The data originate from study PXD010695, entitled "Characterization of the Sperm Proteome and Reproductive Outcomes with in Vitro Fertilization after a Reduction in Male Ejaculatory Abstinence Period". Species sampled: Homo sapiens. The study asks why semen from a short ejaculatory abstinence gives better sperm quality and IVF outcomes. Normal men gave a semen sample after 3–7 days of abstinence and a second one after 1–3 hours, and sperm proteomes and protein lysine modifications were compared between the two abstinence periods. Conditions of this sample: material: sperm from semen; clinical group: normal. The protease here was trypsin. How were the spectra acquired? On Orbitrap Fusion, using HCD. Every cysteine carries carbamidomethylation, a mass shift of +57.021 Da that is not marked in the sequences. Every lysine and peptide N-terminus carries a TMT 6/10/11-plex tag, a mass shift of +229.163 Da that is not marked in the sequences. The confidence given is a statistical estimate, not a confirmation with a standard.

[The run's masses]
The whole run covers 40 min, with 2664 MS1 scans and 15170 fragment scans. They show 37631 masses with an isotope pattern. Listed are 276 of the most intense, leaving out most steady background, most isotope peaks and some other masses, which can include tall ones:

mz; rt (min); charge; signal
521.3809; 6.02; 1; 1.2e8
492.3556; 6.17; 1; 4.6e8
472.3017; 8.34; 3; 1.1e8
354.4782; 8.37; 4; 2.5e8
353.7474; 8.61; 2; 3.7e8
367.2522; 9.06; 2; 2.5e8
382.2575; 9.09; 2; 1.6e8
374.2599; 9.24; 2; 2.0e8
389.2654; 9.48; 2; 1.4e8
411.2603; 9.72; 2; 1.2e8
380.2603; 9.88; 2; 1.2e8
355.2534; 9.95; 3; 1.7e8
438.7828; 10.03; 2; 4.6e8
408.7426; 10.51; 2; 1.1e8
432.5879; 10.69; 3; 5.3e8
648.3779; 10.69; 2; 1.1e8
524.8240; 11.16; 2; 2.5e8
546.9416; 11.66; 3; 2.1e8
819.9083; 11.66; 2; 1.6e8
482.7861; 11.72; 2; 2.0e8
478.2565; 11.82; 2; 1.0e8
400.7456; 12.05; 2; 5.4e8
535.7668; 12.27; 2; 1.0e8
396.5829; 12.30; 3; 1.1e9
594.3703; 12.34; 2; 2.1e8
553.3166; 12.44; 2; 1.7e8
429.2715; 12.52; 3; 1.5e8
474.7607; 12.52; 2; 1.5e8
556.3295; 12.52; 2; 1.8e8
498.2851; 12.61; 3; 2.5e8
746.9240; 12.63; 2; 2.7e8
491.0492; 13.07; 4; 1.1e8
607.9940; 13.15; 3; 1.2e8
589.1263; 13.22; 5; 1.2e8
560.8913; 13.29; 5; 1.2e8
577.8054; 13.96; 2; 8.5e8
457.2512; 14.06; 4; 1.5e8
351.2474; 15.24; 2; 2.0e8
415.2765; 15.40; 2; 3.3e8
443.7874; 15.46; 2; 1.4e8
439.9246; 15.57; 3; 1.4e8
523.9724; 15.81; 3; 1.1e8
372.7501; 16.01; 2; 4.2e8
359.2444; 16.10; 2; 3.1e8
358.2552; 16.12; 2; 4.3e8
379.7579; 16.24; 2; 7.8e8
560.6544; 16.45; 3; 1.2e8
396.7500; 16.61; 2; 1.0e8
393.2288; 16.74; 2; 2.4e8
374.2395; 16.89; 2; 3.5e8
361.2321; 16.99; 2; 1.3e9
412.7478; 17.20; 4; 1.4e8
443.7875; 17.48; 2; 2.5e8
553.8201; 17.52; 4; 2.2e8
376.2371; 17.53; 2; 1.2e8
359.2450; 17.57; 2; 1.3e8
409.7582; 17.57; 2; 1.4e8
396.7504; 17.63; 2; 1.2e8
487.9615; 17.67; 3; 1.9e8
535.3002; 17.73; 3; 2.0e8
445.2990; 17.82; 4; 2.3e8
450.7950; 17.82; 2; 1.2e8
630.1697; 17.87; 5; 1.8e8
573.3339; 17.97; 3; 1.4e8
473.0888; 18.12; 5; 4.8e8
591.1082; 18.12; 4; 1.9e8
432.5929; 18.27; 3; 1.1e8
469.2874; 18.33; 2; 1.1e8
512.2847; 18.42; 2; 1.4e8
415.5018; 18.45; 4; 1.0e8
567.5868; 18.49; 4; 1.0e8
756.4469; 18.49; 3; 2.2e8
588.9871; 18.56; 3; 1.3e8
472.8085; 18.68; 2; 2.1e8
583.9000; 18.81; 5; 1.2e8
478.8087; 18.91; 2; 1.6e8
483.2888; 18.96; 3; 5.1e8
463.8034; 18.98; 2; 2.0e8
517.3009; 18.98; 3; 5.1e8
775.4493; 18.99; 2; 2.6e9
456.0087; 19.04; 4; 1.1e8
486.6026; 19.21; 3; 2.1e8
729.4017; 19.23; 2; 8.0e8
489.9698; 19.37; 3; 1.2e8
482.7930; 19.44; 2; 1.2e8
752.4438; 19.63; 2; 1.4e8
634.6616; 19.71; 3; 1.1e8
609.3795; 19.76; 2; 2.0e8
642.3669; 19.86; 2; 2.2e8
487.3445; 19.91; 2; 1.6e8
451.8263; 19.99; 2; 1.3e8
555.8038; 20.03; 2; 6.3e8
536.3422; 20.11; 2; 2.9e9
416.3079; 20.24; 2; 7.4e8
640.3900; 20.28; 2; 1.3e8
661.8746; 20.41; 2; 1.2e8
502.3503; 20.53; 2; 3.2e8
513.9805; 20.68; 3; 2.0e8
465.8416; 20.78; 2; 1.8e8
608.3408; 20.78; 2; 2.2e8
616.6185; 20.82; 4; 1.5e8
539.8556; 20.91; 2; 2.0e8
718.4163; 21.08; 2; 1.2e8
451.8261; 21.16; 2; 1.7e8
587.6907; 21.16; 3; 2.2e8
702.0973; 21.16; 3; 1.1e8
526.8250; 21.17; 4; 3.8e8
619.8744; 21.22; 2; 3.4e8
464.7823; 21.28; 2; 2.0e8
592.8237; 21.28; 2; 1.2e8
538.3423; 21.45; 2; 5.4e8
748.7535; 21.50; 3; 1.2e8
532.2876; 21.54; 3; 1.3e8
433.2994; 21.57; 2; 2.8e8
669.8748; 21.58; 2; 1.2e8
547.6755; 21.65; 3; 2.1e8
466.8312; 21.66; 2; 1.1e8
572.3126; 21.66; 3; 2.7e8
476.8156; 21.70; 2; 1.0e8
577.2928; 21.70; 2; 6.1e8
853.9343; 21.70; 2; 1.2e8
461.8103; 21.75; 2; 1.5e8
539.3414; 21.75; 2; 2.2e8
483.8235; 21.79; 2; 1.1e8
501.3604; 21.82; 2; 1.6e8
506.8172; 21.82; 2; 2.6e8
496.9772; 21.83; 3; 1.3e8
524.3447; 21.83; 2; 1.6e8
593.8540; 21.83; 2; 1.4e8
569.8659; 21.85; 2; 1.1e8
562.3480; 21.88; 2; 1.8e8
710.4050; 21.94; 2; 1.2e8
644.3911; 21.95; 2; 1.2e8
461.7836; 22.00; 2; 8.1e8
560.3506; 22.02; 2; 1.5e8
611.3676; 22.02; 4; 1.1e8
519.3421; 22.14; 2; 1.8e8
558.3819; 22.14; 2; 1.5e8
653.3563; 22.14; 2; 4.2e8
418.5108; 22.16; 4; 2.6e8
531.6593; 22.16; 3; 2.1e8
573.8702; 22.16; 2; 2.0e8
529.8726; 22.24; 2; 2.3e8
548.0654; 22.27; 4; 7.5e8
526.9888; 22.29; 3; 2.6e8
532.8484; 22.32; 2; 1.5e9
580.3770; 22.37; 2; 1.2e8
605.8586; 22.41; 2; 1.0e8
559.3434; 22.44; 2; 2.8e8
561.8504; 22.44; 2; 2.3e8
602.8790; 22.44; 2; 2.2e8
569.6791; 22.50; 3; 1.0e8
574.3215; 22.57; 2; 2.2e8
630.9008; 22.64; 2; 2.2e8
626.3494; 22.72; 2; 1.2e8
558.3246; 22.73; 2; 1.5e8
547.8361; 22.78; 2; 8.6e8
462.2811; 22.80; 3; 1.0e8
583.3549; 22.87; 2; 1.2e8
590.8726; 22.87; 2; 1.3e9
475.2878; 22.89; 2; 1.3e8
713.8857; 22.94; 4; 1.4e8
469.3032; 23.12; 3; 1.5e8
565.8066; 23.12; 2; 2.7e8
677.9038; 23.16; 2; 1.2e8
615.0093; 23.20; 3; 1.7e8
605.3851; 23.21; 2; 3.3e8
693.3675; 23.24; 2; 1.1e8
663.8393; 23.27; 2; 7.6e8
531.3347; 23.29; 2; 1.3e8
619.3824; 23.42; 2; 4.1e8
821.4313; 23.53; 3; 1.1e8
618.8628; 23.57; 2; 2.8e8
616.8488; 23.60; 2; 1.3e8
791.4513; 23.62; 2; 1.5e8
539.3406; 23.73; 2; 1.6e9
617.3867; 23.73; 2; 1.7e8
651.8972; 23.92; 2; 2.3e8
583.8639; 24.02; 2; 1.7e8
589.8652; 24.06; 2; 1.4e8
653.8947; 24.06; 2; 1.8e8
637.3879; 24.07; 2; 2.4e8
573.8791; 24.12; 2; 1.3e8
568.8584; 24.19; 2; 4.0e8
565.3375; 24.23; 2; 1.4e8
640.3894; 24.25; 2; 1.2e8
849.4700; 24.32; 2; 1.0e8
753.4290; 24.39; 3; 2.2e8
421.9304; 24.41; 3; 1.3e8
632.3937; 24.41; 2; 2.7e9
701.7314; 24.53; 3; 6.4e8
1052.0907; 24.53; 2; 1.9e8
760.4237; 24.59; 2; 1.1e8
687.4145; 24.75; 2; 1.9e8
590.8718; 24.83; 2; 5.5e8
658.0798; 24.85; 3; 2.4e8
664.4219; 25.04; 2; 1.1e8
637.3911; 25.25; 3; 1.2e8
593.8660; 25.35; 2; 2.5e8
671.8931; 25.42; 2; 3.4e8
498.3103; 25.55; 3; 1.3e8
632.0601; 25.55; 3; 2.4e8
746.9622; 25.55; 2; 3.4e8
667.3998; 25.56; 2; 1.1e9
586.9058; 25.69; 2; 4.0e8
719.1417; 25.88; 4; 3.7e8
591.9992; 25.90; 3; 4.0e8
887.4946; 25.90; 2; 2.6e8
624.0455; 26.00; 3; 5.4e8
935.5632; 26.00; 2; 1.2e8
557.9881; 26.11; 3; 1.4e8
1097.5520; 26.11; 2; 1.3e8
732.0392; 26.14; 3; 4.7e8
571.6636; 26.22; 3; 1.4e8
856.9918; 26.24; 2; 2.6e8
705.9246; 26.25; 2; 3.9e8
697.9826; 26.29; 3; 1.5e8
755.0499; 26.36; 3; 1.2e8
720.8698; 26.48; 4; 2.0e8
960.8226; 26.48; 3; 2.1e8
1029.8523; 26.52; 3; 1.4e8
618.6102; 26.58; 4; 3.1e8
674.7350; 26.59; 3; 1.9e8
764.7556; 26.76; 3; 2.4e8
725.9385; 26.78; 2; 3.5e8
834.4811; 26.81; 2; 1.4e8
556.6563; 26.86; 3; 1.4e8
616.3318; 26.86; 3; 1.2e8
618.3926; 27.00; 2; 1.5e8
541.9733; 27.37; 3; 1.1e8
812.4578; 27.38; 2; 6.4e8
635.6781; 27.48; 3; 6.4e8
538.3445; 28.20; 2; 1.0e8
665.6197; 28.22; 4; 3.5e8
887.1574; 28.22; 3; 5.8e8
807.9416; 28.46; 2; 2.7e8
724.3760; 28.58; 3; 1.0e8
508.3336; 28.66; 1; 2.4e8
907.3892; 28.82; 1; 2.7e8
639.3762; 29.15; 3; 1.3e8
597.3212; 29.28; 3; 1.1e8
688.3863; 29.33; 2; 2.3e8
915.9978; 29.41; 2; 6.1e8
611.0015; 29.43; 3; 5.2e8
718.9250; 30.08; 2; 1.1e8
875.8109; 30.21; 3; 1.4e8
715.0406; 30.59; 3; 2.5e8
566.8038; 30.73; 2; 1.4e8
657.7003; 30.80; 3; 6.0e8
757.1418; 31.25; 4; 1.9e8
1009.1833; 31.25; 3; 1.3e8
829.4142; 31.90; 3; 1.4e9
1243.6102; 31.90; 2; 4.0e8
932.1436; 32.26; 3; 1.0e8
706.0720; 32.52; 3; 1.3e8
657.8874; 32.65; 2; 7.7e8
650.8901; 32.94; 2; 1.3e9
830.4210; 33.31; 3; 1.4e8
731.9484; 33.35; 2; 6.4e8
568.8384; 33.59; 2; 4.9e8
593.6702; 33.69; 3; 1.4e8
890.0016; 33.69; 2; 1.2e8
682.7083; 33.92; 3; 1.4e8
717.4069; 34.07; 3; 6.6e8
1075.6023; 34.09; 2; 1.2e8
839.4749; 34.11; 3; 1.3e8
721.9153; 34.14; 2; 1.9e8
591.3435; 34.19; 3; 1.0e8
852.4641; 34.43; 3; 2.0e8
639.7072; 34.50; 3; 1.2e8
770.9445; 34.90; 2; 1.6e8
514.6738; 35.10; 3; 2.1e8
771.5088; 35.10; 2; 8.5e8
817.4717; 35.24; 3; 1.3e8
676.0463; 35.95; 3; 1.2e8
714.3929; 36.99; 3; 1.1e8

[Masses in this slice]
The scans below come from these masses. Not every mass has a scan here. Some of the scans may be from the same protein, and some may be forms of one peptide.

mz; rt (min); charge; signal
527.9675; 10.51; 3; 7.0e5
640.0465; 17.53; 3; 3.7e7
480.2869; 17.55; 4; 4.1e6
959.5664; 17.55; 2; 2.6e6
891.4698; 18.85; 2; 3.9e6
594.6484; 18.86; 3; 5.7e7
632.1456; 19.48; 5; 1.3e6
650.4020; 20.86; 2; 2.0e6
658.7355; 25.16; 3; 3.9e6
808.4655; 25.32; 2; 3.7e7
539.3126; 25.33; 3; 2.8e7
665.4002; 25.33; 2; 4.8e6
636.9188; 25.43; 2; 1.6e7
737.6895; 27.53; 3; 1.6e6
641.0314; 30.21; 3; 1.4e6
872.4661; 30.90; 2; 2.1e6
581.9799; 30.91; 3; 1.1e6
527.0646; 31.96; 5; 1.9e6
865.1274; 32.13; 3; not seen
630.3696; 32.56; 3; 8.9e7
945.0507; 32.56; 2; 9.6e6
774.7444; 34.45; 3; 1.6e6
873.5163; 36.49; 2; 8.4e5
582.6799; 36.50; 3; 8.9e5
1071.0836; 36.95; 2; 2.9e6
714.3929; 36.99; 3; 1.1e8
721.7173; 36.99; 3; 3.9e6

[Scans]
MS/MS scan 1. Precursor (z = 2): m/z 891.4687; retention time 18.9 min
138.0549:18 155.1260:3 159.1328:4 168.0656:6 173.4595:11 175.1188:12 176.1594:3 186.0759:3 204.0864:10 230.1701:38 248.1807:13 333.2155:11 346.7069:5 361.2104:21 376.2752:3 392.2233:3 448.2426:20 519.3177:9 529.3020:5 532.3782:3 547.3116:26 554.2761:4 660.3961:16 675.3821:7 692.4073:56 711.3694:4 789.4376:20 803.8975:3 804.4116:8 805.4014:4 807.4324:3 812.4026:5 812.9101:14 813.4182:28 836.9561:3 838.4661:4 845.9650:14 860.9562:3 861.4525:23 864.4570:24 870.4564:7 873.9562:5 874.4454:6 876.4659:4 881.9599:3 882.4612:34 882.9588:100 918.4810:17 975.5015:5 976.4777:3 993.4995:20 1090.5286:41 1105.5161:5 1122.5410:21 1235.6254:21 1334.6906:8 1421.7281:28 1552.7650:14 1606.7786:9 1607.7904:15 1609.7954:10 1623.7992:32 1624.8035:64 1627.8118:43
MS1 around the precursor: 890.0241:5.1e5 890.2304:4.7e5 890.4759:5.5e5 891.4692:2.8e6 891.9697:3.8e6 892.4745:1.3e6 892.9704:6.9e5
What each peak is:
y1	175.1188
y2	532.3782
y3	692.4073
y4	807.4324
y5	864.4570
y6	993.4995
y7	1122.5410
y8	1235.6254
y9	1334.6906
y10	1421.7281
y10++	711.3694
b1	361.2104
b2	448.2426
b3	547.3116
b4	660.3961
b5	789.4376
b6	918.4810
b7	975.5015
b8	1090.5286
b10++	804.4116
y3-NH3	675.3821
y6-NH3	976.4777
y7-NH3	1105.5161
b3-H2O	529.3020
a1	333.2155
a3	519.3177
prec-H2O++	882.4612
prec-NH3++	882.9588
intact tag	230.1701
Match: MSVIEEGDCKR 0.99

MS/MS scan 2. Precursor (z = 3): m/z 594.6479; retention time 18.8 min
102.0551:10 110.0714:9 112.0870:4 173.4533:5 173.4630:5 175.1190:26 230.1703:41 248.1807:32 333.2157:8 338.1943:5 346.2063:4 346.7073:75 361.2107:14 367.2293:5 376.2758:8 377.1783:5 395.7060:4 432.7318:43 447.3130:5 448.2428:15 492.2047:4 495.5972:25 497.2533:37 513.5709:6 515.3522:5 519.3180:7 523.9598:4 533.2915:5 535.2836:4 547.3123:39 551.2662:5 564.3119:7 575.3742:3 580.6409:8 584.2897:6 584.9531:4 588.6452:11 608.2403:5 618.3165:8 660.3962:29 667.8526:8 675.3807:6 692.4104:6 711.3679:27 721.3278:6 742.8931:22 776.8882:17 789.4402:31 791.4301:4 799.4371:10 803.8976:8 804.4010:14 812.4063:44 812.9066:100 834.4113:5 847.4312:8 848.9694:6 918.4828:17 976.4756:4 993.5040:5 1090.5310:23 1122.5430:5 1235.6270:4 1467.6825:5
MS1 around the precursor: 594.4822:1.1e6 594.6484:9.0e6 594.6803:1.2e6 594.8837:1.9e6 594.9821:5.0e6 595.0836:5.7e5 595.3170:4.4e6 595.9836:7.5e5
Same neutral mass as scan 1, in a different charge state and at about the same time. Recurring here: scan 1's b6, b8, y1, y3, y6, y7, y8 and y10++.
What each peak is:
y1	175.1190
y3	692.4104
y3++	346.7073
y5++	432.7318
y6	993.5040
y6++	497.2533
y7	1122.5430
y8	1235.6270
y8++	618.3165
y9++	667.8526
y10++	711.3679
b1	361.2107
b2	448.2428
b3	547.3123
b4	660.3962
b5	789.4402
b6	918.4828
b8	1090.5310
y2-NH3	515.3522
y3-NH3	675.3807
y3-NH3++	338.1943
y4-NH3++	395.7060
y5-NH3	847.4312
y6-NH3	976.4756
a1	333.2157
a3	519.3180
prec-H2O+++	588.6452
imm. E	102.0551
imm. R-NH3	112.0870
intact tag	230.1703
Match: MSVIEEGDCKR 0.99

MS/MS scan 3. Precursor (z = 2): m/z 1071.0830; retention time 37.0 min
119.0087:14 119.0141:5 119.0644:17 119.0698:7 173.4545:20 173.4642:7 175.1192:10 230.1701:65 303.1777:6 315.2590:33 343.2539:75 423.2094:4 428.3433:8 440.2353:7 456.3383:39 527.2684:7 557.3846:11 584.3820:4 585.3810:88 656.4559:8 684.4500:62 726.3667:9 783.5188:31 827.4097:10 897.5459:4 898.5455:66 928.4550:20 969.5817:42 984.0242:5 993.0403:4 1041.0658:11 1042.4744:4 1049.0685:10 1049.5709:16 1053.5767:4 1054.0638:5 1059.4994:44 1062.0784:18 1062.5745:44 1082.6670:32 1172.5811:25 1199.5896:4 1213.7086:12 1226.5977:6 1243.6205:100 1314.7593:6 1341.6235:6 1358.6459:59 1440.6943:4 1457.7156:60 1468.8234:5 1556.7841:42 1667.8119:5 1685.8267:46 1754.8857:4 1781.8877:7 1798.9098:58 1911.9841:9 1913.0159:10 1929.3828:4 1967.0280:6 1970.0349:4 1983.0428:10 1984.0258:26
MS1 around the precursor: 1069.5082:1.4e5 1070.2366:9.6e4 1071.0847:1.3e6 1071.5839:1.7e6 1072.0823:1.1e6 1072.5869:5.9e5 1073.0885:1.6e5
What each peak is:
y1	175.1192
y2	303.1777
y3	440.2353
y4	527.2684
y6	726.3667
y7	827.4097
y8	928.4550
y9	1059.4994
y10	1172.5811
y11	1243.6205
y12	1358.6459
y13	1457.7156
y14	1556.7841
y15	1685.8267
y16	1798.9098
b1	343.2539
b2	456.3383
b3	585.3810
b4	684.4500
b5	783.5188
b6	898.5455
b7	969.5817
b8	1082.6670
b9	1213.7086
b10	1314.7593
b16	1967.0280
b16++	984.0242
y3-NH3	423.2094
y9-NH3	1042.4744
y11-NH3	1226.5977
y12-NH3	1341.6235
y13-NH3	1440.6943
y15-H2O	1667.8119
y16-NH3	1781.8877
b12-H2O	1468.8234
a1	315.2590
a2	428.3433
a3	557.3846
a4	656.4559
prec-H2O++	1062.0784
prec-NH3++	1062.5745
intact tag	230.1701
Match: IIEVVDAIMTTAQSHQR 0.99

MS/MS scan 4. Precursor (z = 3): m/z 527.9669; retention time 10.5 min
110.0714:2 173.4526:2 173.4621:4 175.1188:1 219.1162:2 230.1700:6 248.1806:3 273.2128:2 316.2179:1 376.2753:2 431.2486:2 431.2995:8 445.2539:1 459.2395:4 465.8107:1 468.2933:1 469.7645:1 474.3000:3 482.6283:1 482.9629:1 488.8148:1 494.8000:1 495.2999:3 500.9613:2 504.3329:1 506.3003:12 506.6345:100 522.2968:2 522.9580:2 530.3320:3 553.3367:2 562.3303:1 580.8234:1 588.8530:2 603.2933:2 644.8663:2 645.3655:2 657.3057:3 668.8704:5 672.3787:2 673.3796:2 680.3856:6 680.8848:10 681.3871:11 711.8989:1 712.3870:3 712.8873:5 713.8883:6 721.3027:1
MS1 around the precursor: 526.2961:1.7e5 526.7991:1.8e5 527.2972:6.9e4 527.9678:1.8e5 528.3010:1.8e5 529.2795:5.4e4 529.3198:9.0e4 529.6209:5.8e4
What each peak is:
y1	376.2753
y2	504.3329
y3++	431.2995
y4++	488.8148
y5++	562.3303
b2	459.2395
b4	721.3027
y5-CH4SO++	530.3320
b4-CH4SO	657.3057
a1	316.2179
a2	431.2486
prec-CH4SO+++	506.6345
prec-NH3+++	522.2968
intact tag	230.1700
Match: NDM[Oxidation]DKQK 0.90

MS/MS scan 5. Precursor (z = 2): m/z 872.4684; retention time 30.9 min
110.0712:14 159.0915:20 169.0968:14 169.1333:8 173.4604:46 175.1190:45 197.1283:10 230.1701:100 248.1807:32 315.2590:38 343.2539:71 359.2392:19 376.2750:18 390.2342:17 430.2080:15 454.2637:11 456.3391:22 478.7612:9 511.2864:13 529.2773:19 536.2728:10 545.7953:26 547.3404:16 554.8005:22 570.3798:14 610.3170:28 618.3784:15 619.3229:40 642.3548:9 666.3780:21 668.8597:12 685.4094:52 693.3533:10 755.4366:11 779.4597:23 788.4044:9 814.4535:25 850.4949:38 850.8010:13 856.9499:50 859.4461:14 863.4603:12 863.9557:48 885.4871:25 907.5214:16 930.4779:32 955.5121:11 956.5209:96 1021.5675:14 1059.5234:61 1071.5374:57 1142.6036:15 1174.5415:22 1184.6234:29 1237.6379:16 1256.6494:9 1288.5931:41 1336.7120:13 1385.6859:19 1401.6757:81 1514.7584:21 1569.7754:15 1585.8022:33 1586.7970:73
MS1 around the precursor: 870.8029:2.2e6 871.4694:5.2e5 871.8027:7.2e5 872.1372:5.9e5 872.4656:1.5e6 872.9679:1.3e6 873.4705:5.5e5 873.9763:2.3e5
What each peak is:
y1	175.1190
y3	359.2392
y6	788.4044
y7	859.4461
y8	930.4779
y9	1059.5234
y10	1174.5415
y11	1288.5931
y12	1401.6757
b1	343.2539
b2	456.3391
b3	570.3798
b4	685.4094
b5	814.4535
b6	885.4871
b7	956.5209
b8	1142.6036
b9	1256.6494
b10	1385.6859
a1	315.2590
prec-H2O++	863.4603
prec-NH3++	863.9557
imm. W	159.0915
intact tag	230.1701
Match: ILNDEAAWNELAR 0.99

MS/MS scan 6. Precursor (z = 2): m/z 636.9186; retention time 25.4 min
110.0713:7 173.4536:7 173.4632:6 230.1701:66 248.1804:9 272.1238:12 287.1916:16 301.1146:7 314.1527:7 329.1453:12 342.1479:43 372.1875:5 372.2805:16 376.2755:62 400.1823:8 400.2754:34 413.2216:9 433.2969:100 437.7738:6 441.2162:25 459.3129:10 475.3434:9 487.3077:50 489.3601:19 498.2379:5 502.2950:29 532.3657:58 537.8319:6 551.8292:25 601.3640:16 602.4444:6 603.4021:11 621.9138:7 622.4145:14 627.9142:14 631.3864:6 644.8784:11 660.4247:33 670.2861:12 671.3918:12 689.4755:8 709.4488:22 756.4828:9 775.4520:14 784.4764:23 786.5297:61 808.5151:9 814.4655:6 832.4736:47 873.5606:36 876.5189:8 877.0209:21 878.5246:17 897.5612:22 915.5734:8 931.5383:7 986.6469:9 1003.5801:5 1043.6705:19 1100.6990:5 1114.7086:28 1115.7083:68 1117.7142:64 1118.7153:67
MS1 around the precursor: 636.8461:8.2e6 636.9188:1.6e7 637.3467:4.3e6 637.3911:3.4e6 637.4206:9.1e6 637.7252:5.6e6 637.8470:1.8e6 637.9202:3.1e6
What each peak is:
y1	376.2755
y2	489.3601
y3	602.4444
y4	689.4755
y5	786.5297
y6	873.5606
y7	986.6469
b1	287.1916
b2	400.2754
b3	487.3077
b5	671.3918
b6	784.4764
b7	897.5612
a2	372.2805
a3	459.3129
a6	756.4828
prec-H2O++	627.9142
SPS internal	272.1238
intact tag	230.1701
Match: GLSPSLLK 0.99
Apparently also in the isolation window: SKAEEVVSFVK/3 at m/z 637.39, with y2 475.3434, y3 622.4145, y4 709.4488, y5 808.5151, b5 1003.5801

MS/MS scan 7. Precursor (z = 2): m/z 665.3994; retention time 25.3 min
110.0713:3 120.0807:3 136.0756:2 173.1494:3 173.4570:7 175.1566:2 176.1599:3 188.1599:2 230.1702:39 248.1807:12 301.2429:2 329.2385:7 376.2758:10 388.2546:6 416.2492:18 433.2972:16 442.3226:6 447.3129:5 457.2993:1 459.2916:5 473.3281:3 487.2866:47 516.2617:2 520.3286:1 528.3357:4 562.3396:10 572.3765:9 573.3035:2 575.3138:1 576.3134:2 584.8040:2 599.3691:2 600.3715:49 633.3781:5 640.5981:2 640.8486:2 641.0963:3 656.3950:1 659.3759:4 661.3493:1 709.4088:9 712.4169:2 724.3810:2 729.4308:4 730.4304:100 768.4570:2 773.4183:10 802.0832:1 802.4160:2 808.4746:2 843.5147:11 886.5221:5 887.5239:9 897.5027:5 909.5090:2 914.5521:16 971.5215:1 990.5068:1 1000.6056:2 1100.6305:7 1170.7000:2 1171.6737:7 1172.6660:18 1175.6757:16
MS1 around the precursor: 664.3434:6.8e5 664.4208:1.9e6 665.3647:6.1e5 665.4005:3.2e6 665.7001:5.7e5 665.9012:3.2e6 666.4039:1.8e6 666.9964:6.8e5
What each peak is:
y1	376.2758
y2	433.2972
y3	562.3396
y4	633.3781
y5	730.4304
y6	843.5147
y7	914.5521
b1	416.2492
b2	487.2866
b3	600.3715
b5	768.4570
b6	897.5027
y5-H2O	712.4169
a1	388.2546
a2	459.2916
a3	572.3765
prec-H2O++	656.3950
intact tag	230.1702
Match: WAIPAEGK 0.99

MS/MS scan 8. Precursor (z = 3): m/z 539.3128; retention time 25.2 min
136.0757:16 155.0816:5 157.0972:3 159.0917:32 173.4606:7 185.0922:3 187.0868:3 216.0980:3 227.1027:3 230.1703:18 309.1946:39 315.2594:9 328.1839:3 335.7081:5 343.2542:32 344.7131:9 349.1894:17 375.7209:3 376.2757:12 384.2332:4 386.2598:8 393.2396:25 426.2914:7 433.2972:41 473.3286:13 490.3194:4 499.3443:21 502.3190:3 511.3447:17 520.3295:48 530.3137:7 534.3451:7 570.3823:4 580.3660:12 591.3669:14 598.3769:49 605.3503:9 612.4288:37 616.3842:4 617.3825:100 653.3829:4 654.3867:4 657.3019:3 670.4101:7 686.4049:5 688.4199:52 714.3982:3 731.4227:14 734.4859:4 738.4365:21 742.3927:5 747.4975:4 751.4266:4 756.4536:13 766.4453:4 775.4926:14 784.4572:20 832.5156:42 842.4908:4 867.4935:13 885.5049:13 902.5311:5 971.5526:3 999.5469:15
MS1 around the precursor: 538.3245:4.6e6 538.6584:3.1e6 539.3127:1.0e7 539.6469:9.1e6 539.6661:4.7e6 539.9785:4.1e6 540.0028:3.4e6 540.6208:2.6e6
What each peak is:
y1	376.2757
y2	433.2972
y3	520.3295
y4	617.3825
y4++	309.1946
y5	731.4227
b1	343.2542
b3	511.3447
b4	598.3769
b5	784.4572
b6	885.5049
b7	999.5469
y3-H2O	502.3190
y5-NH3	714.3982
b4-H2O	580.3660
b5-H2O	766.4453
b6-H2O	867.4935
a1	315.2594
a4	570.3823
a7	971.5526
PS-CO internal	157.0972
PS internal	185.0922
TN internal	216.0980
PASWTN internal	657.3019
imm. W	159.0917
intact tag	230.1703
Match: IPASWTNPSGK 0.99

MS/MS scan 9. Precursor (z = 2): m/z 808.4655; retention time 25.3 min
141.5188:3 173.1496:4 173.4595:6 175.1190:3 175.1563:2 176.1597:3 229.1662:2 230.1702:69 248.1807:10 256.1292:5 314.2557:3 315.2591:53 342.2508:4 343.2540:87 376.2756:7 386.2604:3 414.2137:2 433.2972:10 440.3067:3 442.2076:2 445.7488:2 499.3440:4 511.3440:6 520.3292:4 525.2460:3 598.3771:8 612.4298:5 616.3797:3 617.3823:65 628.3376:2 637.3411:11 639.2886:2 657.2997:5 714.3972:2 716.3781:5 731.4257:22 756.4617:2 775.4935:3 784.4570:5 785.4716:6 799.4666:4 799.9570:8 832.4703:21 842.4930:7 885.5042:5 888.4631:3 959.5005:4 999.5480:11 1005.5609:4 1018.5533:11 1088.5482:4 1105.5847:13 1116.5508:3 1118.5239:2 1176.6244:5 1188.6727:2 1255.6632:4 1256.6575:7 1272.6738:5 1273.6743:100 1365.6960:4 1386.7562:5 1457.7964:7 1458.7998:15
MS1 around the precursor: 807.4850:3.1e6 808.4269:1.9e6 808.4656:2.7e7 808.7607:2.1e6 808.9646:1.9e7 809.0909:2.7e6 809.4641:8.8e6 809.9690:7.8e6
Same neutral mass as scan 8, in a different charge state and at about the same time. Recurring here: that scan's b5, b6, b7, y1, y2, y3, y4 and y5.
What each peak is:
y1	376.2756
y2	433.2972
y3	520.3292
y4	617.3823
y5	731.4257
y6	832.4703
y7	1018.5533
y8	1105.5847
y9	1176.6244
y10	1273.6743
y10++	637.3411
b1	343.2540
b2	440.3067
b3	511.3440
b4	598.3771
b5	784.4570
b6	885.5042
b7	999.5480
y5-NH3	714.3972
y8-NH3	1088.5482
y10-H2O	1255.6632
y10-NH3	1256.6575
y10-H2O++	628.3376
a1	315.2591
a5	756.4617
prec-H2O++	799.4666
prec-NH3++	799.9570
PAS internal	256.1292
PASW internal	442.2076
PASWTN internal	657.2997
intact tag	230.1702
Match: IPASWTNPSGK 0.99

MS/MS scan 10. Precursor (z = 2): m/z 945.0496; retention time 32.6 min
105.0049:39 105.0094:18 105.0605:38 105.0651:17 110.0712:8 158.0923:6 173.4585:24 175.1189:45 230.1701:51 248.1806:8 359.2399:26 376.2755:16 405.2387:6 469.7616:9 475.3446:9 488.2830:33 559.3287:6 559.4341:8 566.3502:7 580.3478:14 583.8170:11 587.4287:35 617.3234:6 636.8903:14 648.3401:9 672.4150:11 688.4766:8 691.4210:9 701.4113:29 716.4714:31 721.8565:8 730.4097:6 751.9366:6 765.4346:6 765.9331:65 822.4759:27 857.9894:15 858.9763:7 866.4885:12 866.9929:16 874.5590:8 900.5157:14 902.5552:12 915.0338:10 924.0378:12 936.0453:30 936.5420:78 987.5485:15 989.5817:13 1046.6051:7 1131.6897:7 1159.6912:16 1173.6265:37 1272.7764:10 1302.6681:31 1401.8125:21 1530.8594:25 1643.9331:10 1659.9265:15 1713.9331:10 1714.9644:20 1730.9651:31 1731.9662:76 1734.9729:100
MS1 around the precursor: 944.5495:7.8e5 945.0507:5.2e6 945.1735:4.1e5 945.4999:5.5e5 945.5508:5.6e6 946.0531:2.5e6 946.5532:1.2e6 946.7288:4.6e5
What each peak is:
y1	175.1189
y3	359.2399
y4	488.2830
y5	617.3234
y6	730.4097
y8	900.5157
y9	987.5485
y10	1173.6265
y11	1302.6681
b1	587.4287
b2	716.4714
b3	902.5552
b4	989.5817
b5	1046.6051
b6	1159.6912
b6++	580.3478
b7	1272.7764
b7++	636.8903
b8	1401.8125
b8++	701.4113
b9	1530.8594
b9++	765.9331
b10	1643.9331
b10++	822.4759
b11	1714.9644
b11++	857.9894
y1-NH3	158.0923
a1	559.4341
a2	688.4766
a3	874.5590
a6	1131.6897
prec-H2O++	936.0453
prec-NH3++	936.5420
intact tag	230.1701
Match: KEWSGLLEELAR 0.99

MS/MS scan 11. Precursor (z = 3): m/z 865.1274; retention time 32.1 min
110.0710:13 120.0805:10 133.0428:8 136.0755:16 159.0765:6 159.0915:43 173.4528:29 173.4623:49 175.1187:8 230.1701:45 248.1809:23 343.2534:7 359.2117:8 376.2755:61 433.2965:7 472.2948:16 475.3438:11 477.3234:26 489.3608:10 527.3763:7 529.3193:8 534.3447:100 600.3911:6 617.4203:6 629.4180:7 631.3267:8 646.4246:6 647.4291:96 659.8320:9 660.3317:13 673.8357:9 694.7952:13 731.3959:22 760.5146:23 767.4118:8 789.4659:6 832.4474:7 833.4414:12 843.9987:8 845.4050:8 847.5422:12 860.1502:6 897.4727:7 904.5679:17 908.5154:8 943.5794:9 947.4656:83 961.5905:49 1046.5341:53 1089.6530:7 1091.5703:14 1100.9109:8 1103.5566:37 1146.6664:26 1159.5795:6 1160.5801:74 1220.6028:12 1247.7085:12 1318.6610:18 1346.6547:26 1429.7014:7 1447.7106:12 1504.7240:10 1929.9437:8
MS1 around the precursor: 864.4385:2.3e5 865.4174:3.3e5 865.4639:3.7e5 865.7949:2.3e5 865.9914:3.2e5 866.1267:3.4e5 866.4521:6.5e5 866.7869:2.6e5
What each peak is:
y1	376.2755
y2	477.3234
y3	534.3447
y4	647.4291
y5	760.5146
y6	847.5422
y7	904.5679
y8	961.5905
y9	1089.6530
y10	1146.6664
y11	1247.7085
b1	359.2117
b2	472.2948
b3	529.3193
b4	731.3959
b5	832.4474
b6	947.4656
b7	1046.5341
b8	1103.5566
b9	1160.5801
b10	1346.6547
b11	1447.7106
b12	1504.7240
y4-H2O	629.4180
y8-H2O	943.5794
b11-H2O	1429.7014
a10	1318.6610
TG internal	159.0765
imm. W	159.0915
intact tag	230.1701
Match: EIGW[Oxidation]TDVGGWTGQGGSILGTK 0.90

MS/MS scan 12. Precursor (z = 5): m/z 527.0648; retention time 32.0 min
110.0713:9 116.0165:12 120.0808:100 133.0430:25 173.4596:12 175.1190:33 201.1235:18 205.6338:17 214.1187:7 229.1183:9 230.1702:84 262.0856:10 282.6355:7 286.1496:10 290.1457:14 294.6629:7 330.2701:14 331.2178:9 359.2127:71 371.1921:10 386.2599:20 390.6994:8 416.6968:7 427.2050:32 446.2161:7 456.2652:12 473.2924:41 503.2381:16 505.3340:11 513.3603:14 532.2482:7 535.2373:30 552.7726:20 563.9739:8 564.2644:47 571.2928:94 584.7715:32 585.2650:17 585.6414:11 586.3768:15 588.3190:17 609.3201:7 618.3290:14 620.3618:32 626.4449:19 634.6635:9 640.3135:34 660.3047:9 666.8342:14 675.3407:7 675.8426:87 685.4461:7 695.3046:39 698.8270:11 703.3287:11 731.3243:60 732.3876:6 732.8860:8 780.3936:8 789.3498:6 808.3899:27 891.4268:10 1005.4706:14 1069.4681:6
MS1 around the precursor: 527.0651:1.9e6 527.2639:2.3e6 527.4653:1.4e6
What each peak is:
y1	175.1190
y2	290.1457
y3	427.2050
y4	564.2644
y4++	282.6355
y5	695.3046
y6	808.3899
y8	1069.4681
y8++	535.2373
y9++	584.7715
y11++	698.8270
b1	359.2127
b2	456.2652
b3	571.2928
b4	731.3243
b6++	618.3290
b7++	675.8426
b8++	732.3876
y7-CH4SO	891.4268
y8-CH4SO	1005.4706
y8-CH4SO++	503.2381
y9-CH4SO++	552.7726
b6-H2O++	609.3201
b7-H2O++	666.8342
a1	331.2178
a4	703.3287
DI-CO internal	201.1235
VN internal	214.1187
DI internal	229.1183
NM[Oxidation] internal	262.0856
KD internal	473.2924
FK internal	505.3340
KDI internal	586.3768
FKD internal	620.3618
KDIV internal	685.4461
DCFK internal	780.3936
imm. H	110.0713
imm. F	120.0808
imm. C(cam)	133.0430
intact tag	230.1702
b8++ isotope	732.8860
Match: EPDCFKDIVNM[Oxidation]LMHHDR 0.99

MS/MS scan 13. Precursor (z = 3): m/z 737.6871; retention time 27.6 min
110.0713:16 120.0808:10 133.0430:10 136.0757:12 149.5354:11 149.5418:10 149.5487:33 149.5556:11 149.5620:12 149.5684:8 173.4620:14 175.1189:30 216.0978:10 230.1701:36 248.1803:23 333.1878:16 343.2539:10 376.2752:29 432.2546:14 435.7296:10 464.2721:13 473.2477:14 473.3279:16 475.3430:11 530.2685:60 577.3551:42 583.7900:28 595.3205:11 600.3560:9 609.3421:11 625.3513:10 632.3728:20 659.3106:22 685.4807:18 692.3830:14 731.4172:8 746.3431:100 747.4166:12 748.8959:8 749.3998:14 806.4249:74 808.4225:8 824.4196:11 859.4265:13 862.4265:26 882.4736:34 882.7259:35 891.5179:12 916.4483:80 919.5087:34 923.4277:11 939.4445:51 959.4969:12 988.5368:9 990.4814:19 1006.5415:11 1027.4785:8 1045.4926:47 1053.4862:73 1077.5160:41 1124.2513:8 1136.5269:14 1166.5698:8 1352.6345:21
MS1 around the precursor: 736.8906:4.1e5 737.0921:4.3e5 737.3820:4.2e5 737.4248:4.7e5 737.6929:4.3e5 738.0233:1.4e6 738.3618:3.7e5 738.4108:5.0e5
What each peak is:
y1	175.1189
y4	473.2477
y5	530.2685
y6	659.3106
y7	746.3431
y8	859.4265
y9	916.4483
y10	1045.4926
b2	464.2721
b3	577.3551
b5	824.4196
b6	939.4445
b7	1053.4862
b8	1166.5698
b10	1352.6345
y10-H2O	1027.4785
imm. F	120.0808
imm. C(cam)	133.0430
intact tag	230.1701
Match: FSLCSDNLEGISEGPSNR 0.90

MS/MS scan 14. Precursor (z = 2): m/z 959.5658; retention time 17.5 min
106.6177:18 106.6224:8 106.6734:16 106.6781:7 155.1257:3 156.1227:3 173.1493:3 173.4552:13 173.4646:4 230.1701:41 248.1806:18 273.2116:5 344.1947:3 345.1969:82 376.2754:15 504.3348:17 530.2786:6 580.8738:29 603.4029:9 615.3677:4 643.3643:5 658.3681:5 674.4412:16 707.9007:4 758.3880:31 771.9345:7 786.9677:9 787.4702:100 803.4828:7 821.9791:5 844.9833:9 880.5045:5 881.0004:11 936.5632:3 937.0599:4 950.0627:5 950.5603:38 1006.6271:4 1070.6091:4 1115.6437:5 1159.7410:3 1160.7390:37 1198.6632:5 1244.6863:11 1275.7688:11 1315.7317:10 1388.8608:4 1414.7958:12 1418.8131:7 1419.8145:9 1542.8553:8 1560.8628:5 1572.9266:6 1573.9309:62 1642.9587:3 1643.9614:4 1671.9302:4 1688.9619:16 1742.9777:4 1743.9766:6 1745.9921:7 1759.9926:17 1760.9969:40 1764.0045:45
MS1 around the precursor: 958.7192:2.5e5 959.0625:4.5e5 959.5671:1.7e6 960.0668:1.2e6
What each peak is:
y1	376.2754
y2	504.3348
y3	603.4029
y4	674.4412
y5	803.4828
y6	1160.7390
y6++	580.8738
y7	1275.7688
y8	1388.8608
y10	1573.9309
y10++	787.4702
b1	345.1969
b3	530.2786
b4	643.3643
b5	758.3880
b6	1115.6437
b7	1244.6863
b8	1315.7317
b8++	658.3681
b9	1414.7958
b9++	707.9007
b10	1542.8553
b10++	771.9345
a4	615.3677
prec-H2O++	950.5603
intact tag	230.1701
Match: N[Deamidated]GQIDKEAVQK 0.99

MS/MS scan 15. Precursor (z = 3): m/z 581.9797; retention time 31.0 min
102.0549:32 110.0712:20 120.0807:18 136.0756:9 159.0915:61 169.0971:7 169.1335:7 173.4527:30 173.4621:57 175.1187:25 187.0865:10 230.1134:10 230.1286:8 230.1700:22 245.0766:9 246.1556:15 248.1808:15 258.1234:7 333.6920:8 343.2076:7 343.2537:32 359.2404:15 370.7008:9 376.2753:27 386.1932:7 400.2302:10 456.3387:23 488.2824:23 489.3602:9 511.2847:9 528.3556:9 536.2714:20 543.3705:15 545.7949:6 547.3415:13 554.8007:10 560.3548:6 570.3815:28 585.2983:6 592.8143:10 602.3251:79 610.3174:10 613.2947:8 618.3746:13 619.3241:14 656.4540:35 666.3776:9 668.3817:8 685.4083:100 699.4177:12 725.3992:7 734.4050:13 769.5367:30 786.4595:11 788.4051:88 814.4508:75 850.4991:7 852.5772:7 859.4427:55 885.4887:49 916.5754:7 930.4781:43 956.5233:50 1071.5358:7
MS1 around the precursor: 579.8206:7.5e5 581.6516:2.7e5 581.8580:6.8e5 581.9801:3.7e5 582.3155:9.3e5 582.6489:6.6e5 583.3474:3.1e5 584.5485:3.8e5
Same neutral mass as scan 5, in a different charge state and at about the same time. Recurring here: that scan's b5, b6, b7, y1, y3, y6, y7 and y8.
What each peak is:
y1	175.1187
y2	246.1556
y3	359.2404
y4	488.2824
y5	602.3251
y6	788.4051
y7	859.4427
y8	930.4781
b1	343.2537
b2	456.3387
b3	570.3815
b4	685.4083
b5	814.4508
b6	885.4887
b7	956.5233
y5-NH3	585.2983
y6-NH3++	386.1932
b4-NH3	668.3817
a5	786.4595
AW-CO internal	230.1286
DE internal	245.0766
AW internal	258.1234
imm. E	102.0549
imm. W	159.0915
intact tag	230.1700
Match: ILNDEAAWNELAR 0.99

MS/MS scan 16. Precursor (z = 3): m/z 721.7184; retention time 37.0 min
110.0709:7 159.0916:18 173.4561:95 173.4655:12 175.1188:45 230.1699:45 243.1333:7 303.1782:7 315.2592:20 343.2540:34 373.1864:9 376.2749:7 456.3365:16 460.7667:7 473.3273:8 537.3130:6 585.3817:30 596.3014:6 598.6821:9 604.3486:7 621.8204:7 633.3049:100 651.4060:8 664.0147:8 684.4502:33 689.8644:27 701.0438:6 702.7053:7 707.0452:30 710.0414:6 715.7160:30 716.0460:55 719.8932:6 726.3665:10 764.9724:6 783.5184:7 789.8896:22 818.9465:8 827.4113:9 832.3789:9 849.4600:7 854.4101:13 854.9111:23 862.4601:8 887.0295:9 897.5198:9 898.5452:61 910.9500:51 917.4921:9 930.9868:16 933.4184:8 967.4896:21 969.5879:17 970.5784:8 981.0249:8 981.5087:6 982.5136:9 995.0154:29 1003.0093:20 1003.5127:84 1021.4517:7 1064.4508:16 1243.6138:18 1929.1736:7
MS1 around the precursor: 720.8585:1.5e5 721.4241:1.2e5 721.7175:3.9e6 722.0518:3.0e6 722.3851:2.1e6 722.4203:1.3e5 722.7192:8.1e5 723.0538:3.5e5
What each peak is: none
Match: not identified

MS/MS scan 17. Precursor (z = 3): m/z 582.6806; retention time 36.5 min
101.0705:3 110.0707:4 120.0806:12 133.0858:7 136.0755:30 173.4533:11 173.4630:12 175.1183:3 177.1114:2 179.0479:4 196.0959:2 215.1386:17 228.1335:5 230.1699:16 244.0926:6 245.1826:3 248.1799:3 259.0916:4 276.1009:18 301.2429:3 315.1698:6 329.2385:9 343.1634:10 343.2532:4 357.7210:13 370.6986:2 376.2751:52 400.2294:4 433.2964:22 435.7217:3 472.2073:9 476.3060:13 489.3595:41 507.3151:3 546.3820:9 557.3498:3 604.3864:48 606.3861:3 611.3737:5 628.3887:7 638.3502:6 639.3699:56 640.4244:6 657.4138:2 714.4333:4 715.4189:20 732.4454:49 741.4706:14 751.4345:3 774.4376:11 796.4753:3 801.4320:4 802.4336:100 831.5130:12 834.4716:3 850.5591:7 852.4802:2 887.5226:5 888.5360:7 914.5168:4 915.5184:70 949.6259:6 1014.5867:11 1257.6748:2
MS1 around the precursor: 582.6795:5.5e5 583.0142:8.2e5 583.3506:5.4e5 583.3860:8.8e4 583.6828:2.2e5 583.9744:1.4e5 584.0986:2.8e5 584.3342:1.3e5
What each peak is:
y1	376.2751
y2	489.3595
y2++	245.1826
y3	604.3864
y4	732.4454
y5	831.5130
b1	329.2385
b2	476.3060
b3	639.3699
b4	802.4336
b5	915.5184
b6	1014.5867
b8	1257.6748
y4-H2O	714.4333
y4-NH3	715.4189
y4-H2O++	357.7210
a1	301.2429
a3	611.3737
a4	774.4376
a5	887.5226
VQ internal	228.1335
QD internal	244.0926
VQD internal	343.1634
imm. Q	101.0705
imm. F	120.0806
imm. Y	136.0755
intact tag	230.1699
Match: VFYYLVQDLK 0.99

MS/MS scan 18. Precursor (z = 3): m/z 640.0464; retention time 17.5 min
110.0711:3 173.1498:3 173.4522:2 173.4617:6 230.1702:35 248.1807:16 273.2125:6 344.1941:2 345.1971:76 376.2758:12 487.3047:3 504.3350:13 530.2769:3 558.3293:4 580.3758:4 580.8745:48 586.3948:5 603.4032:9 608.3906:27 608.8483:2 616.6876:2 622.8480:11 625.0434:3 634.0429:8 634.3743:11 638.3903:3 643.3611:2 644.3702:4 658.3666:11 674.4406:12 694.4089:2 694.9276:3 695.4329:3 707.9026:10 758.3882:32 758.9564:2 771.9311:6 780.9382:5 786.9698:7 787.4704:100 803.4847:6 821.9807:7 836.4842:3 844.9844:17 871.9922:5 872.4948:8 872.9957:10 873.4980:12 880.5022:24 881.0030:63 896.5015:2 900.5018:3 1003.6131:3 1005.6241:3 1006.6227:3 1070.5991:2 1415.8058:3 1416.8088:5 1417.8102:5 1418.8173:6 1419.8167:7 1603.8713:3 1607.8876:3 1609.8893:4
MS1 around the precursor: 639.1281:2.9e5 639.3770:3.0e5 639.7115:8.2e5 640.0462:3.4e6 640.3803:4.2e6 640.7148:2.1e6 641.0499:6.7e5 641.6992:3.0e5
The same neutral mass as scan 14, in a different charge state and at about the same time. Recurring here: scan 14's b10++, y1, y2, y3, y4, y5, y6++ and y10++.
What each peak is:
y1	376.2758
y2	504.3350
y3	603.4032
y4	674.4406
y5	803.4847
y6++	580.8745
y7++	638.3903
y8++	694.9276
y9++	758.9564
y10++	787.4704
b1	345.1971
b3	530.2769
b4	643.3611
b5	758.3882
b6++	558.3293
b7++	622.8480
b8++	658.3666
b9++	707.9026
b10++	771.9311
y2-NH3	487.3047
prec-H2O+++	634.0429
prec-NH3+++	634.3743
intact tag	230.1702
y8++ isotope	695.4329
Match: N[Deamidated]GQIDKEAVQK 0.99

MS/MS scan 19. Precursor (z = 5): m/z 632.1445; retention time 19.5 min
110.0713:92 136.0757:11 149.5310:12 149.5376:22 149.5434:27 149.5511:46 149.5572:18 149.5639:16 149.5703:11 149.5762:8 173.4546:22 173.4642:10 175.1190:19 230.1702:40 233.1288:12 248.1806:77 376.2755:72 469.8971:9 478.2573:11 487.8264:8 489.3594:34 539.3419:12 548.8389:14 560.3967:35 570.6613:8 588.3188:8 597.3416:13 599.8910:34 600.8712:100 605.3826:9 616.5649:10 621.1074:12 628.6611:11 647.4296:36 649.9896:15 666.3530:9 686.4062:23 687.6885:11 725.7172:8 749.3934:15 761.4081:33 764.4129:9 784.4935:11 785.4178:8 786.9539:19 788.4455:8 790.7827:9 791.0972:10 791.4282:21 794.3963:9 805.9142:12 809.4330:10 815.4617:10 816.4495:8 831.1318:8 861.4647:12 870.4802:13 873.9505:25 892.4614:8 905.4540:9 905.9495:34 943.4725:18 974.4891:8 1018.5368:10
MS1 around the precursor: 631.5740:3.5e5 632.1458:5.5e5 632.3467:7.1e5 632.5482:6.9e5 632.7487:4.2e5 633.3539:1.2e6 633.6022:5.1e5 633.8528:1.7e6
What each peak is: none
Match: no peptide assigned

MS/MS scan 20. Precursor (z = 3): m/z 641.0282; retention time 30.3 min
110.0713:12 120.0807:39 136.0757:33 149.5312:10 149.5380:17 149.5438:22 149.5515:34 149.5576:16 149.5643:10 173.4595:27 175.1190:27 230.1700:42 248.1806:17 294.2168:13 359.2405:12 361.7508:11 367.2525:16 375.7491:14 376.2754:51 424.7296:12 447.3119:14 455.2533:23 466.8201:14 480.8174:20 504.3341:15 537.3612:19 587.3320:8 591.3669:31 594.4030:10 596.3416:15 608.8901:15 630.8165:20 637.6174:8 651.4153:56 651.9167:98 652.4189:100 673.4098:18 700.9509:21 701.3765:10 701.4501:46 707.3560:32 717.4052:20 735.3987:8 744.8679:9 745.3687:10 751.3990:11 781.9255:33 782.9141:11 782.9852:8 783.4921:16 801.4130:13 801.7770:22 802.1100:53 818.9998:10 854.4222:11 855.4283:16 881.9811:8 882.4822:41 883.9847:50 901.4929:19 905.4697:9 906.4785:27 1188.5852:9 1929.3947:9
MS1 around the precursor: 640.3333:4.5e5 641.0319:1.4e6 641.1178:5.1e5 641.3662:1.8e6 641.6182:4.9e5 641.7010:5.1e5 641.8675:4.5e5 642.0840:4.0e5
What each peak is: none
Match: none found

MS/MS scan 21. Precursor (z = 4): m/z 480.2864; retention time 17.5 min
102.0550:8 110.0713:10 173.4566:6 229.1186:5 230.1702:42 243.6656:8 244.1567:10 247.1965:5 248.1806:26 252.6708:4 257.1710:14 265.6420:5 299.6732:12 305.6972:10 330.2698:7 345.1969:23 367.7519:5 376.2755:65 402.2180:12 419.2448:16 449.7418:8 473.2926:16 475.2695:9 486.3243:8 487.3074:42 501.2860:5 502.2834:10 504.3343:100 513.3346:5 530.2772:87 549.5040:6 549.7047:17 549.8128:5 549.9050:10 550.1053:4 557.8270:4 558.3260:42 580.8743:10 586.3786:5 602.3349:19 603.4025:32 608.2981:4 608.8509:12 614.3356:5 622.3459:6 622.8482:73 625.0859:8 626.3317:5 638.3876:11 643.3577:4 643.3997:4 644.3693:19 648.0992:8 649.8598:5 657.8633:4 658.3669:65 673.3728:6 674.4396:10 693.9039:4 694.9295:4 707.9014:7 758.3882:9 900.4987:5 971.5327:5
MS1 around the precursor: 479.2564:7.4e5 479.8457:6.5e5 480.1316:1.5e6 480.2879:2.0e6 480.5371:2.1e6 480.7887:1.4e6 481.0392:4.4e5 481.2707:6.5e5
The same neutral mass as scan 14, in a different charge state and at about the same time. Shared peaks include that scan's b5, b8++, b9++, y1, y2, y3, y4 and y6++.
What each peak is:
y1	376.2755
y2	504.3343
y2++	252.6708
y3	603.4025
y4	674.4396
y6++	580.8743
y7++	638.3876
y8++	694.9295
b1	345.1969
b2	402.2180
b3	530.2772
b4	643.3577
b5	758.3882
b6++	558.3260
b7++	622.8482
b8++	658.3669
b9++	707.9014
y2-H2O	486.3243
y2-NH3	487.3074
y2-NH3++	244.1567
y3-NH3	586.3786
b4-NH3	626.3317
b6-NH3++	549.8128
b7-NH3++	614.3356
b8-NH3++	649.8598
a3	502.2834
ID internal	229.1186
DK internal	473.2926
DKE internal	602.3349
DKEA internal	673.3728
imm. E	102.0550
intact tag	230.1702
Match: N[Deamidated]GQIDKEAVQK 0.99

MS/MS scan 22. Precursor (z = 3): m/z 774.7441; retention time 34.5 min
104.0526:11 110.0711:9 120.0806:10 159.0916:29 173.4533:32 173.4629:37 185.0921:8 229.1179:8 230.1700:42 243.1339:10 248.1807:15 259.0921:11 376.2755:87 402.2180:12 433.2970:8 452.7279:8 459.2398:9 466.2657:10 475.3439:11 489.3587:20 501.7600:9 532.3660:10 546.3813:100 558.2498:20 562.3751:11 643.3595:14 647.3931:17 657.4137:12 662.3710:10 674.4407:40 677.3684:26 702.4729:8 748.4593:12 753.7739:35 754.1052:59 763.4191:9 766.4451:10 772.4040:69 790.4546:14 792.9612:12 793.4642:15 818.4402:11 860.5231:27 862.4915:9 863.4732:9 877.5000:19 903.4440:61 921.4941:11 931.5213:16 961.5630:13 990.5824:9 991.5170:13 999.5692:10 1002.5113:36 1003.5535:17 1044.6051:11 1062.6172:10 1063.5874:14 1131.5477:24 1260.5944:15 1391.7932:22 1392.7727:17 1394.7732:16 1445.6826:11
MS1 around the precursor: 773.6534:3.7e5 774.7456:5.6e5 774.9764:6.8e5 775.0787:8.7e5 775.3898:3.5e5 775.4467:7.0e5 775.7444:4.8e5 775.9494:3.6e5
What each peak is:
y1	376.2755
y2	489.3587
y3	546.3813
y4	674.4407
y5	860.5231
y6	961.5630
y7	1062.6172
b2	459.2398
b4	643.3595
b5	772.4040
b6	903.4440
b7	1002.5113
b8	1131.5477
b9	1260.5944
y4-NH3	657.4137
y7-H2O	1044.6051
VE internal	229.1179
LE internal	243.1339
EE internal	259.0921
imm. M	104.0526
imm. W	159.0916
intact tag	230.1700
Match: NDALEMVEETTWQGLK 0.99

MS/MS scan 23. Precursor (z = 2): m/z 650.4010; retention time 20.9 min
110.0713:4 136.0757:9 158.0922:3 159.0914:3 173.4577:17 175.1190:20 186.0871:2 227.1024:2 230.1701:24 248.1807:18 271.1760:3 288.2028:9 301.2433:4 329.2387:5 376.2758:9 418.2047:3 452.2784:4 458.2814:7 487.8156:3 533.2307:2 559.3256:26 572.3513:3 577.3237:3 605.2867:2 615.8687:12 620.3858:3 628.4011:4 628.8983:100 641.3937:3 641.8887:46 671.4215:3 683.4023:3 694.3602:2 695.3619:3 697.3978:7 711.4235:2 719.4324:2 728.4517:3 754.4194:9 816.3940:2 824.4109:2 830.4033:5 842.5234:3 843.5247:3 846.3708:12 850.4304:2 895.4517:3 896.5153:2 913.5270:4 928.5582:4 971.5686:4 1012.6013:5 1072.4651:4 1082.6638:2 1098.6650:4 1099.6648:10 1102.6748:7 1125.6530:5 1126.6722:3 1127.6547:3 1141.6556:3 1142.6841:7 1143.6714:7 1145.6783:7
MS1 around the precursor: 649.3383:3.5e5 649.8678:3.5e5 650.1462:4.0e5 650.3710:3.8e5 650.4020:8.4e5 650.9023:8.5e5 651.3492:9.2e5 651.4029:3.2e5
What each peak is: none
Match: unassigned

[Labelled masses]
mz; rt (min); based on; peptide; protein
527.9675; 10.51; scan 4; NDM[Oxidation]DKQK; TPP2
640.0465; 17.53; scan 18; N[Deamidated]GQIDKEAVQK; PFKP
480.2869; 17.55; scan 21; N[Deamidated]GQIDKEAVQK; PFKP
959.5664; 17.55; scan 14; N[Deamidated]GQIDKEAVQK; PFKP
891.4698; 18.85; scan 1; MSVIEEGDCKR; PYGB
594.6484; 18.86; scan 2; MSVIEEGDCKR; PYGB
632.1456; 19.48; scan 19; not assigned; -
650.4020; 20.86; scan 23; not assigned; -
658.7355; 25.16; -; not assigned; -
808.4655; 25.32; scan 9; IPASWTNPSGK; TPP2
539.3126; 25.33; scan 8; IPASWTNPSGK; TPP2
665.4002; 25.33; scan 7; WAIPAEGK; SLC25A19
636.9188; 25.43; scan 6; GLSPSLLK; SLC25A19
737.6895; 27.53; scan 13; FSLCSDNLEGISEGPSNR; GAPVD1
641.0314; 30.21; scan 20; not assigned; -
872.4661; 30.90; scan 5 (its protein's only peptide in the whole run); ILNDEAAWNELAR; WDR19 (rests on one peptide)
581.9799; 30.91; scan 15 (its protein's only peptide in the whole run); ILNDEAAWNELAR; WDR19 (rests on one peptide)
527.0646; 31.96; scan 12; EPDCFKDIVNM[Oxidation]LMHHDR; PYGB
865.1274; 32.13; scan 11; EIGW[Oxidation]TDVGGWTGQGGSILGTK; PFKP
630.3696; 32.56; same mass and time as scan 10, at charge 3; KEWSGLLEELAR; PFKP
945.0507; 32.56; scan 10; KEWSGLLEELAR; PFKP
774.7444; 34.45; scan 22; NDALEMVEETTWQGLK; ACADVL
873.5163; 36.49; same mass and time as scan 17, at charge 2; VFYYLVQDLK; MAGOHB (or a close relative)
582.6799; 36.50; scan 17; VFYYLVQDLK; MAGOHB (or a close relative)
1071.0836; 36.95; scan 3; IIEVVDAIMTTAQSHQR; PFKP
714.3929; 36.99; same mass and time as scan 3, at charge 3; IIEVVDAIMTTAQSHQR; PFKP
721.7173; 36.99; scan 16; not assigned; -

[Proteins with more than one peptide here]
- Scans 1, 2 and 12: 2 peptides of Glycogen phosphorylase, brain form (PYGB, P11216). These scans cover residues 429-439 and 755-771 of its 843 residues.
- Scans 3, 10, 11, 14, 18 and 21: 4 peptides of ATP-dependent 6-phosphofructokinase, platelet type (PFKP, Q01813). These scans cover residues 139-161, 194-210 and 460-480 of its 784 residues.
- Scans 4, 8 and 9: 2 peptides of Tripeptidyl-peptidase 2 (TPP2, P29144). These scans cover residues 99-109 and 1111-1117 of its 1249 residues.
- Scans 6 and 7: 2 peptides of Mitochondrial thiamine pyrophosphate carrier (SLC25A19, Q9HC21). These scans cover residues 205-212 and 284-291 of its 320 residues.